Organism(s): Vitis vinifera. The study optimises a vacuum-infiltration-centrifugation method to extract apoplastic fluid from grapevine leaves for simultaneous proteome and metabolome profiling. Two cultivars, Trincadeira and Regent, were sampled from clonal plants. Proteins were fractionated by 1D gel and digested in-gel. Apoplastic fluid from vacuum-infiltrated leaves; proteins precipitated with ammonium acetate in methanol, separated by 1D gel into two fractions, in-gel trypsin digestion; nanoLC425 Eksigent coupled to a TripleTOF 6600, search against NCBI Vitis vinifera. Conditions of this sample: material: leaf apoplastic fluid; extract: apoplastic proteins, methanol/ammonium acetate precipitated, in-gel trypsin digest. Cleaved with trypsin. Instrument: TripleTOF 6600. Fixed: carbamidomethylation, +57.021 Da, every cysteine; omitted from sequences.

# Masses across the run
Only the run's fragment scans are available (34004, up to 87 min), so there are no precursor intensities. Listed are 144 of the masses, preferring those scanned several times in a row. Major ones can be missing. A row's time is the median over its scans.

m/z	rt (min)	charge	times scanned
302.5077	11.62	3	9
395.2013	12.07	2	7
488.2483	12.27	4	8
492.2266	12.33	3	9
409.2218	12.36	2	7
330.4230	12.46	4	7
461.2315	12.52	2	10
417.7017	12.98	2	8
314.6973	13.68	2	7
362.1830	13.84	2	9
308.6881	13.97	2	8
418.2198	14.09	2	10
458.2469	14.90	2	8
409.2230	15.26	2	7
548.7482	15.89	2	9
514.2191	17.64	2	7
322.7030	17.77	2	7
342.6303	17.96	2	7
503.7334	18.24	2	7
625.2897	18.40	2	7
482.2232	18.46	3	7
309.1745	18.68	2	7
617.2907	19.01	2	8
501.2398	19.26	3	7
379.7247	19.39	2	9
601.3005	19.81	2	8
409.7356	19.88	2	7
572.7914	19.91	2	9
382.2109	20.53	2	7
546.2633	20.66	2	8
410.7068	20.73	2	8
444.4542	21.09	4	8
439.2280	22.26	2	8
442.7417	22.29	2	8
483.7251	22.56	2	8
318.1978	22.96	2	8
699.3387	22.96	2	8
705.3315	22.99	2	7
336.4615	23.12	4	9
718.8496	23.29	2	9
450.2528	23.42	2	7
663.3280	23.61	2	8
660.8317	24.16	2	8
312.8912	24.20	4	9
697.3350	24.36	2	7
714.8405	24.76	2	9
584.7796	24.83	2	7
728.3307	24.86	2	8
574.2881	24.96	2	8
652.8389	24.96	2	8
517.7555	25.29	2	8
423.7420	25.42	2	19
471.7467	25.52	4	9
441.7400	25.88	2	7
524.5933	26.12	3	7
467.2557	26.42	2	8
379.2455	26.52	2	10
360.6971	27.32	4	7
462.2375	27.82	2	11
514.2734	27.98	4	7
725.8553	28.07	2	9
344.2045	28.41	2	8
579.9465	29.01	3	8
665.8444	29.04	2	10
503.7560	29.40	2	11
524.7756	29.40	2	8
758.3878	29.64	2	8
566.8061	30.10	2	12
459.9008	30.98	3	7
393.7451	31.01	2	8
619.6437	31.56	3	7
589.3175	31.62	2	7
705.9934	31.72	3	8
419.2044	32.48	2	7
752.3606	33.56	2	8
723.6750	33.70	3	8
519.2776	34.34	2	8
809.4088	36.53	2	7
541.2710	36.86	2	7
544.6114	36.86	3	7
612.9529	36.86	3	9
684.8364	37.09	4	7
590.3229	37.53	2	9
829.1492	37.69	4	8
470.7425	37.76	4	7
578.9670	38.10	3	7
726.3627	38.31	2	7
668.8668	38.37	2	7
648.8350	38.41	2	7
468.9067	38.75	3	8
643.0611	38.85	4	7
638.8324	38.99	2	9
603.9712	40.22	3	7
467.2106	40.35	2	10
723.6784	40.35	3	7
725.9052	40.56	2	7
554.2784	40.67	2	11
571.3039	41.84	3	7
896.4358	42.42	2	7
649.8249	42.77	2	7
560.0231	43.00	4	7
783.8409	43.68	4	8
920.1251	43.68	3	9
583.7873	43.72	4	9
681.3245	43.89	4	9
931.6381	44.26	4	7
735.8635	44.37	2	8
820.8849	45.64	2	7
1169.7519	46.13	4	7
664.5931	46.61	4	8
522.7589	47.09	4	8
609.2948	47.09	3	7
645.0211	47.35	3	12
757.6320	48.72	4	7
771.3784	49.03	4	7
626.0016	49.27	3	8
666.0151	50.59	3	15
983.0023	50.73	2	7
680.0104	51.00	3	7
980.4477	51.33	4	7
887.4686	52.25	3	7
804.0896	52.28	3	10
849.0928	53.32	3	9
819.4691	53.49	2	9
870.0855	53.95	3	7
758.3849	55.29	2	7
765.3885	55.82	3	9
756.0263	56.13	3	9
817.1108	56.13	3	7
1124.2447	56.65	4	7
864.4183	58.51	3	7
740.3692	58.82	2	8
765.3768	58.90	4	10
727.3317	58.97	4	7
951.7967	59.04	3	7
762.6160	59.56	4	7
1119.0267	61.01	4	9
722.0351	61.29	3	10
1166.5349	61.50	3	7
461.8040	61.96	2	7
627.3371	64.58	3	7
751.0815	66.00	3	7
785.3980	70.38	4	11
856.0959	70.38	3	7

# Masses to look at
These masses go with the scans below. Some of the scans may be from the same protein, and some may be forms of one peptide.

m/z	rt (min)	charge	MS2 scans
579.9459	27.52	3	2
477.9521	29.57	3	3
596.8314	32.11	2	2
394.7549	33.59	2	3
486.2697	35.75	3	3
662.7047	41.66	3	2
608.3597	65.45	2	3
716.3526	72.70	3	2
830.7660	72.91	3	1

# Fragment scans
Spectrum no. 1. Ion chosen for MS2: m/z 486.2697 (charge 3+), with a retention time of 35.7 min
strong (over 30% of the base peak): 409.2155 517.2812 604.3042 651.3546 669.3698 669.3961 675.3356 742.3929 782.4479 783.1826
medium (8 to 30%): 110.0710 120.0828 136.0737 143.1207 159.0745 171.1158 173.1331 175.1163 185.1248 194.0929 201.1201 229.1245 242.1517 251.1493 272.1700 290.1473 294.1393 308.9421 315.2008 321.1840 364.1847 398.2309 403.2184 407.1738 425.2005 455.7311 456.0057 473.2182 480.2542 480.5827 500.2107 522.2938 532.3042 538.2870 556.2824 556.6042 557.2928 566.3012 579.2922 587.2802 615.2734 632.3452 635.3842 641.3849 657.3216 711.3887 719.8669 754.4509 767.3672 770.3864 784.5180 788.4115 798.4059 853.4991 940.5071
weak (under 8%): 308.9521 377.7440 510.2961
Fragment annotation:
175.1163 y1
290.1473 y2
403.2184 y3
517.2812 y4
604.3042 y5
675.3356 y6
788.4115 y7
398.2309 b3
556.2824 b5
669.3698 b6
782.4479 b7
853.4991 b8
940.5071 b9
587.2802 y5-NH3
294.1393 y5-NH3++
657.3216 y6-H2O
770.3864 y7-H2O
538.2870 b5-H2O
651.3546 b6-H2O
754.4509 a7
480.2542 precursor-H2O+++
480.5827 precursor-NH3+++
159.0745 internal SA
185.1248 internal AL
251.1493 internal IH
409.2155 internal IHSA
110.0710 immonium H
120.0828 immonium F
Proposed sequence: FIHSALLASNLDR
Confidence: 99%
Source protein: glucan endo-1,3-beta-D-glucosidase (VitviT2T_021614, A0ABY9DAB1)

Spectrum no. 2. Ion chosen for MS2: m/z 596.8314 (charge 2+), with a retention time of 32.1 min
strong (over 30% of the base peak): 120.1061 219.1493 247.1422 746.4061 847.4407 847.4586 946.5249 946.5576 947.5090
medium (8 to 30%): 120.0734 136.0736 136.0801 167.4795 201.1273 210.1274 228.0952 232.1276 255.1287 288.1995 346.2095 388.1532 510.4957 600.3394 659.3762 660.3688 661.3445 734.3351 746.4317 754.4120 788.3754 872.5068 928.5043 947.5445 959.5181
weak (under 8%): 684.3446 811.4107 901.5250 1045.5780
Fragment annotation:
659.3762 y6
746.4061 y7
847.4586 y8
946.5249 y9
1045.5780 y10
247.1422 b2
346.2095 b3
928.5043 y9-H2O
219.1493 a2
201.1273 internal VT
388.1532 internal SNGE
660.3688 y6 iso1
Proposed sequence: FVVTSNGEVLK
Confidence: 90%
Source protein: Pterin-binding domain-containing protein (VitviT2T_000717, A0ABY9BDK2)

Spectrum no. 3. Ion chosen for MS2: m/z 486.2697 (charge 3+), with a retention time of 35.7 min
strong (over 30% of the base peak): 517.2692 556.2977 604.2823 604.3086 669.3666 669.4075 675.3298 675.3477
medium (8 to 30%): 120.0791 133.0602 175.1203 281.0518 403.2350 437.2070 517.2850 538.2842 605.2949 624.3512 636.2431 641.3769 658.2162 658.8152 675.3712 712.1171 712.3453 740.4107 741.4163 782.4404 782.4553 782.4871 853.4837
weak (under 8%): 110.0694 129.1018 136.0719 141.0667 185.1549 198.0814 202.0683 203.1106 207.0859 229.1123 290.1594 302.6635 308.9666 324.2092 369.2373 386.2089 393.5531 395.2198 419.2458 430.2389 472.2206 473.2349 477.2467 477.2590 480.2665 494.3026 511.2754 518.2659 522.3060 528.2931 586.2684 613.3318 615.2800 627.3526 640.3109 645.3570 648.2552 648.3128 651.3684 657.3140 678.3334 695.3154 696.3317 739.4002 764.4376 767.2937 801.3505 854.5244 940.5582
The same precursor as scan 1 and at about the same time. Shared peaks include that scan's b6, b7, b8, y1, y4, y5 and y6.
Fragment annotation:
175.1203 y1
290.1594 y2
403.2350 y3
517.2692 y4
604.3086 y5
302.6635 y5++
675.3477 y6
556.2977 b5
669.3666 b6
782.4553 b7
853.4837 b8
940.5582 b9
386.2089 y3-NH3
657.3140 y6-H2O
538.2842 b5-H2O
651.3684 b6-H2O
764.4376 b7-H2O
528.2931 a5
641.3769 a6
480.2665 precursor-H2O+++
110.0694 immonium H
120.0791 immonium F
518.2659 y4 iso1
Proposed sequence: FIHSALLASNLDR
Confidence: 99%
Source protein: glucan endo-1,3-beta-D-glucosidase (VitviT2T_021614, A0ABY9DAB1)

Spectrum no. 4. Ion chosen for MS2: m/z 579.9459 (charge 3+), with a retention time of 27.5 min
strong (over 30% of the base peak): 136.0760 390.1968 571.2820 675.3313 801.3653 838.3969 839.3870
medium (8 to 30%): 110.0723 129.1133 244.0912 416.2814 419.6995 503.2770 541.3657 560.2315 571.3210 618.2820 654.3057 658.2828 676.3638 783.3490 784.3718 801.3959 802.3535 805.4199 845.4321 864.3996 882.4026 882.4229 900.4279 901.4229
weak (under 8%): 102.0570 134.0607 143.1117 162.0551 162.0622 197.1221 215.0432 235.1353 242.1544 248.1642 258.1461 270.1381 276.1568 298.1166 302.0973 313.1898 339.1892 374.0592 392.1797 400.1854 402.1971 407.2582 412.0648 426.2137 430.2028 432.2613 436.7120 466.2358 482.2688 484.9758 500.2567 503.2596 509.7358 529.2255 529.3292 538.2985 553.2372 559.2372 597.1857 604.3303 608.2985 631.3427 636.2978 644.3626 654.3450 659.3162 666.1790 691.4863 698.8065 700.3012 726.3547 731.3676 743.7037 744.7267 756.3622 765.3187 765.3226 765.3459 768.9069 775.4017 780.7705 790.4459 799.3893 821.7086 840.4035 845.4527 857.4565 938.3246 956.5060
Fragment annotation:
276.1568 y2
390.1968 y3
503.2770 y4
675.3313 y6
838.3969 y7
419.6995 y7++
500.2567 b4
801.3653 b7
900.4279 b8
618.2820 b11++
258.1461 y2-H2O
482.2688 b4-H2O
270.1381 b5-H2O++
654.3057 b6-H2O
783.3490 b7-H2O
392.1797 b7-H2O++
882.4229 b8-H2O
102.0570 a1
244.0912 internal NE
302.0973 internal EGD
400.1854 internal GDIN
136.0760 immonium Y
839.3870 y7 iso1
840.4035 y7 iso2
901.4229 b8 iso1
Proposed sequence: ELKEGDEVYGDINEK
Confidence: 99%
Source protein: Pterin-binding domain-containing protein (VitviT2T_000717, A0ABY9BDK2)

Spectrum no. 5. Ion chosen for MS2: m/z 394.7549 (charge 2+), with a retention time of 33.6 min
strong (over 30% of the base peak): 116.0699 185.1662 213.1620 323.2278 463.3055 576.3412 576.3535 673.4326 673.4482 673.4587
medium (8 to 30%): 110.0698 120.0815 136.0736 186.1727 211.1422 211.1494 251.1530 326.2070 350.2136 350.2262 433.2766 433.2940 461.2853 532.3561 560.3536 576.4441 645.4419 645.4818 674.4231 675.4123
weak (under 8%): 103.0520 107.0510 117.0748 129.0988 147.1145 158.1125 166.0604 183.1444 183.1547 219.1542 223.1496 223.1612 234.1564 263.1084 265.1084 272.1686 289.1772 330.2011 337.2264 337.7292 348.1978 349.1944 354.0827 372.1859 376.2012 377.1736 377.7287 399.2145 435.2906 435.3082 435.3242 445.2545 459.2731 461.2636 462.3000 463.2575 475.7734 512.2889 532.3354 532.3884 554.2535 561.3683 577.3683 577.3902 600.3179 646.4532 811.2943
Fragment annotation:
116.0699 y1
326.2070 y3
463.2575 y4
576.3535 y5
675.4123 y6
213.1620 b2
463.3055 b4
560.3536 b5
673.4326 b6
337.2264 b6++
211.1422 y2-H2O
445.2545 y4-H2O
223.1496 b4-H2O++
185.1662 a2
435.3082 a4
532.3561 a5
645.4419 a6
251.1530 internal IH
348.1978 internal IHP
350.2136 internal VIH
461.2853 internal IHPI
110.0698 immonium H
117.0748 y1 iso1
186.1727 a2 iso1
646.4532 a6 iso1
Proposed sequence: IVIHPIP
Confidence: 90%
Source protein: Pterin-binding domain-containing protein (VitviT2T_000717, A0ABY9BDK2)

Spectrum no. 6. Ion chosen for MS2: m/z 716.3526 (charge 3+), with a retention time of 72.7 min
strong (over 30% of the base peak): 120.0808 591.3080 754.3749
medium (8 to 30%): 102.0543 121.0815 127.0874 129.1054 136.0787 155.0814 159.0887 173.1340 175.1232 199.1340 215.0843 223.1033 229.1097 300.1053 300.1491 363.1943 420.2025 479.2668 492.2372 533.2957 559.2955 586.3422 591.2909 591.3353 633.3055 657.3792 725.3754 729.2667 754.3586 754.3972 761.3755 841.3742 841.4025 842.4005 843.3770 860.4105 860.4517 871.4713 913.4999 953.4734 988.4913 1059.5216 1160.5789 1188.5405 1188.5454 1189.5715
Fragment annotation:
175.1232 y1
363.1943 y3
492.2372 y4
591.3080 y5
754.3749 y6
841.4025 y7
988.4913 y8
1059.5216 y9
1188.5454 y10
155.0814 b2
633.3055 b6
761.3755 b7
860.4105 b8
842.4005 b8-H2O
843.3770 b8-NH3
127.0874 a2
559.2955 internal PFSQV
102.0543 immonium E
120.0808 immonium F
136.0787 immonium Y
121.0815 immonium F iso1
Proposed sequence: GPFPFSQVVEAFSYVETSR
Confidence: 99%
Source protein: Pterin-binding domain-containing protein (VitviT2T_000717, A0ABY9BDK2)

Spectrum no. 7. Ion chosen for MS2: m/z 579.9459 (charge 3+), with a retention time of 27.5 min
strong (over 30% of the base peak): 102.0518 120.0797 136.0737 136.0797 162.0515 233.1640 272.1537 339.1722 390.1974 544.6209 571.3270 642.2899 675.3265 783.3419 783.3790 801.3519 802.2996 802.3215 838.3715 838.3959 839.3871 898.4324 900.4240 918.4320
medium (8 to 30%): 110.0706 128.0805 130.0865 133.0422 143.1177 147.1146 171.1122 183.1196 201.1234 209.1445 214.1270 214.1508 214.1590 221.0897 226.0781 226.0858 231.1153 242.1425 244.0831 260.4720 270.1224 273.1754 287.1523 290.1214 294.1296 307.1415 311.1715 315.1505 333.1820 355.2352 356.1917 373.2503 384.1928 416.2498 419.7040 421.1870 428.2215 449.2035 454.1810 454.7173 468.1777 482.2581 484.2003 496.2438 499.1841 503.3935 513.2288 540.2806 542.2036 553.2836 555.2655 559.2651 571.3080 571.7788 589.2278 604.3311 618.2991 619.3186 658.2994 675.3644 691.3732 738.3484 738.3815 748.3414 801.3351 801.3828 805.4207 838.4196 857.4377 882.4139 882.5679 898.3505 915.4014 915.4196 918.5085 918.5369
The same precursor as scan 4 and at about the same time. The peaks in common include scan 4's b7, b8, y3, y6, y7 and y7++.
Fragment annotation:
147.1146 y1
390.1974 y3
618.2991 y5
675.3265 y6
838.3959 y7
419.7040 y7++
748.3414 y13++
801.3519 b7
900.4240 b8
130.0865 y1-NH3
658.2994 y6-NH3
482.2581 b4-H2O
540.2806 b5-NH3
783.3419 b7-H2O
882.4139 b8-H2O
102.0518 a1
449.2035 internal EVYG
136.0737 immonium Y
839.3871 y7 iso1
Proposed sequence: ELKEGDEVYGDINEK
Confidence: 99%
Source protein: Pterin-binding domain-containing protein (VitviT2T_000717, A0ABY9BDK2)
Another precursor seems to contribute: QLINSATGISR [z=2] - b3 355.2352, y6 604.3311, y7 691.3732, y8 805.4207

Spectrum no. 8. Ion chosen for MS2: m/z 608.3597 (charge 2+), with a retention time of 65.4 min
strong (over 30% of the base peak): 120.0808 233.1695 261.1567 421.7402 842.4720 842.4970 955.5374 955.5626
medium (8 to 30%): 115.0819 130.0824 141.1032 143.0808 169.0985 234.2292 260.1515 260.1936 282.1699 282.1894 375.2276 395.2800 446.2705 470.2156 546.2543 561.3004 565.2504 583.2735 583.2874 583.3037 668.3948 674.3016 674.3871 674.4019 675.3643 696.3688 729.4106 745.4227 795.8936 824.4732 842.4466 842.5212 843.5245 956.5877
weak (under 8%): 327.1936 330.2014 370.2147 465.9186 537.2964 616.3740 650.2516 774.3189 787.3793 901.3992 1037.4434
Fragment annotation:
260.1936 y2
375.2276 y3
561.3004 y4
674.3871 y5
745.4227 y6
842.4720 y7
421.7402 y7++
955.5626 y8
261.1567 b2
130.0824 y1-NH3
824.4732 y7-H2O
233.1695 a2
141.1032 internal PA-CO
169.0985 internal PA
583.2874 internal PAIWD
696.3688 internal PAIWDL
120.0808 immonium F
Proposed sequence: FLLPAIWDLK
Confidence: 99%
Source protein: Protein EXORDIUM-like 2 (VitviT2T_009547, A0ABY9C7M3)

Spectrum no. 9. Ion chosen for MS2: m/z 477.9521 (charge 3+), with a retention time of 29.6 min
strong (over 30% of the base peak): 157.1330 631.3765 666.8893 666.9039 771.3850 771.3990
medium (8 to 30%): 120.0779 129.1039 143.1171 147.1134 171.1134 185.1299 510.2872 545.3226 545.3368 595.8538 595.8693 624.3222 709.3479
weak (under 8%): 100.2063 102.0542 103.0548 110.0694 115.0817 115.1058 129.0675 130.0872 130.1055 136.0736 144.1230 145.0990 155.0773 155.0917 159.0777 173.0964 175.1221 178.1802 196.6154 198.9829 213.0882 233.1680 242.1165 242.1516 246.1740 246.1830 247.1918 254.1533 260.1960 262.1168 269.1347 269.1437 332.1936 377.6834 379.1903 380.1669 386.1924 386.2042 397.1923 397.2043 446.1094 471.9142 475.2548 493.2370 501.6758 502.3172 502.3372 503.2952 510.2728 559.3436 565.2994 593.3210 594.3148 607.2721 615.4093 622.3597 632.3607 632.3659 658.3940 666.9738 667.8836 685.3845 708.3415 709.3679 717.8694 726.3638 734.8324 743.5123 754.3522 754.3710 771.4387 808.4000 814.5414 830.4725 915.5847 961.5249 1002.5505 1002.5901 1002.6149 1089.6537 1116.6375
Fragment annotation:
147.1134 y1
260.1960 y2
502.3172 y4
615.4093 y5
743.5123 y6
814.5414 y7
915.5847 y8
1002.6149 y9
1089.6537 y10
545.3226 y10++
595.8538 y11++
631.3765 y12++
666.8893 y13++
171.1134 b2
242.1516 b3
129.1039 y1-H2O
130.0872 y1-NH3
622.3597 y12-H2O++
658.3940 y13-NH3++
143.1171 a2
102.0542 immonium E
130.1055 y1-H2O iso1
144.1230 a2 iso1
Proposed sequence: VAATSSTAKLELLK
Confidence: 99%
Source protein: Pterin-binding domain-containing protein (VitviT2T_000717, A0ABY9BDK2)

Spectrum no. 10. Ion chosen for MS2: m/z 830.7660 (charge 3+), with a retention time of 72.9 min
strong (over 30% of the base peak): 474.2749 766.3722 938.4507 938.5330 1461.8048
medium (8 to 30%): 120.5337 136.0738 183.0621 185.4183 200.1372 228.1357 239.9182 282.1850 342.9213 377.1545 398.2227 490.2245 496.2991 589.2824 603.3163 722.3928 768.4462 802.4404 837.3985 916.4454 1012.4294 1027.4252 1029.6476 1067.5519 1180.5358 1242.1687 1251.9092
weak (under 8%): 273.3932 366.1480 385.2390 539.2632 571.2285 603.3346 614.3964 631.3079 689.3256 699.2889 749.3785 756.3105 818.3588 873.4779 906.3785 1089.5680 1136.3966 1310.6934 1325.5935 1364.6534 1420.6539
Fragment annotation:
474.2749 y4
603.3163 y5
766.3722 y6
837.3985 y7
938.4507 y8
1180.5358 y10
1364.6534 y12
1461.8048 y13
228.1357 b2
490.2245 b4
589.2824 b5
916.4454 b9
1310.6934 b13
722.3928 y13-H2O++
200.1372 a2
136.0738 immonium Y
Proposed sequence: NLDFVQAAGLPLAIETAYEGLER
Confidence: 99%
Source protein: Pterin-binding domain-containing protein (VitviT2T_000717, A0ABY9BDK2)

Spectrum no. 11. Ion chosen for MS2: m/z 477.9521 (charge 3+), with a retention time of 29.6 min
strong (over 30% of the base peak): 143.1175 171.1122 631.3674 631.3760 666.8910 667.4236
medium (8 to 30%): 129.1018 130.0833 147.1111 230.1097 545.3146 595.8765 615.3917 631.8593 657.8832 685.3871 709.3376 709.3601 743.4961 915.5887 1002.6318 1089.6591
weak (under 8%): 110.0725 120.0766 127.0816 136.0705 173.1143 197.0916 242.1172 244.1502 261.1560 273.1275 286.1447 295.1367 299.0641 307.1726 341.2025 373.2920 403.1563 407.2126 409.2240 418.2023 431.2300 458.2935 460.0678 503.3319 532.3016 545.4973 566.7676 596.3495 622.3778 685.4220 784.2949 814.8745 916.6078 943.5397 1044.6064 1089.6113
Same precursor as scan 9 and at about the same time. Shared peaks include that scan's y1, y6, y8, y9, y10, y10++, y12++ and y13++.
Fragment annotation:
147.1111 y1
373.2920 y3
615.3917 y5
743.4961 y6
915.5887 y8
458.2935 y8++
1002.6318 y9
1089.6591 y10
545.3146 y10++
595.8765 y11++
631.3760 y12++
666.8910 y13++
171.1122 b2
409.2240 b9++
129.1018 y1-H2O
130.0833 y1-NH3
622.3778 y12-H2O++
657.8832 y13-H2O++
143.1175 a2
Proposed sequence: VAATSSTAKLELLK
Confidence: 99%
Source protein: Pterin-binding domain-containing protein (VitviT2T_000717, A0ABY9BDK2)

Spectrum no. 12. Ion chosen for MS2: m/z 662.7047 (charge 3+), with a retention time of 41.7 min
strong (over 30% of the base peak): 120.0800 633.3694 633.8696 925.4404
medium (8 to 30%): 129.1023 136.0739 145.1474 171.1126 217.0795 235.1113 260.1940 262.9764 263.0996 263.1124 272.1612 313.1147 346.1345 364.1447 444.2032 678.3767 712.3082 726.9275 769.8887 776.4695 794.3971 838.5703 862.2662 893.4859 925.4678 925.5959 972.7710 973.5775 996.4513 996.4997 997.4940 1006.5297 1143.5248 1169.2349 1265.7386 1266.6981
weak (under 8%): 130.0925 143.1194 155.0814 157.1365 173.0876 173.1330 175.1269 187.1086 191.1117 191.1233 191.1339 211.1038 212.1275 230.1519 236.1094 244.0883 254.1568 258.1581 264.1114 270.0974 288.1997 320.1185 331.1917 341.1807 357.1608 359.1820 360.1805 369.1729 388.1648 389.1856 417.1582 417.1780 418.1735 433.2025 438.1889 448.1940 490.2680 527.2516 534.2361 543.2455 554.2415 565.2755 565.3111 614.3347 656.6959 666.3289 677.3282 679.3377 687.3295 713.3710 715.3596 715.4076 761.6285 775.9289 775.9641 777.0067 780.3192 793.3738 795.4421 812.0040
Fragment annotation:
260.1940 y2
715.4076 y6
1265.7386 y11
633.3694 y11++
775.9641 y14++
263.0996 b2
364.1447 b3
534.2361 b5
129.1023 y1-H2O
346.1345 b3-H2O
417.1780 b4-H2O
235.1113 a2
656.6959 precursor-NH3+++
272.1612 internal TAV
666.3289 internal PPVKED
120.0800 immonium F
633.8696 y11++ iso1
776.4695 y14++ iso1
Proposed sequence: FDTAVSVPPVKEDQVLIK via the M+1 peak
Confidence: 85%
Source protein: Pterin-binding domain-containing protein (VitviT2T_000717, A0ABY9BDK2)

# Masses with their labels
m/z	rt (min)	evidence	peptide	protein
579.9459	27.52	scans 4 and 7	ELKEGDEVYGDINEK	Pterin-binding domain-containing protein (A0ABY9BDK2)
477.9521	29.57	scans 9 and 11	VAATSSTAKLELLK	Pterin-binding domain-containing protein (A0ABY9BDK2)
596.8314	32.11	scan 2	FVVTSNGEVLK	Pterin-binding domain-containing protein (A0ABY9BDK2)
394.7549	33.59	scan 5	IVIHPIP	Pterin-binding domain-containing protein (A0ABY9BDK2)
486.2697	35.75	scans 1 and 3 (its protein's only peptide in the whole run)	FIHSALLASNLDR	glucan endo-1,3-beta-D-glucosidase (A0ABY9DAB1) (rests on one peptide)
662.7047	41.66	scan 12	FDTAVSVPPVKEDQVLIK via the M+1 peak	Pterin-binding domain-containing protein (A0ABY9BDK2)
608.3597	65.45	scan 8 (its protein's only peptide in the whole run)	FLLPAIWDLK	Protein EXORDIUM-like 2 (A0ABY9C7M3) (rests on one peptide)
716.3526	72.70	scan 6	GPFPFSQVVEAFSYVETSR	Pterin-binding domain-containing protein (A0ABY9BDK2)
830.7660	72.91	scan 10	NLDFVQAAGLPLAIETAYEGLER	Pterin-binding domain-containing protein (A0ABY9BDK2)

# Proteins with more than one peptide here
- Scans 2, 4, 5, 6, 7, 9, 10, 11 and 12: 7 peptides of Pterin-binding domain-containing protein (VitviT2T_000717, A0ABY9BDK2). These scans cover residues 85-102, 148-162, 190-212, 247-260, 319-329, 348-366 and 371-377 of its 377 residues.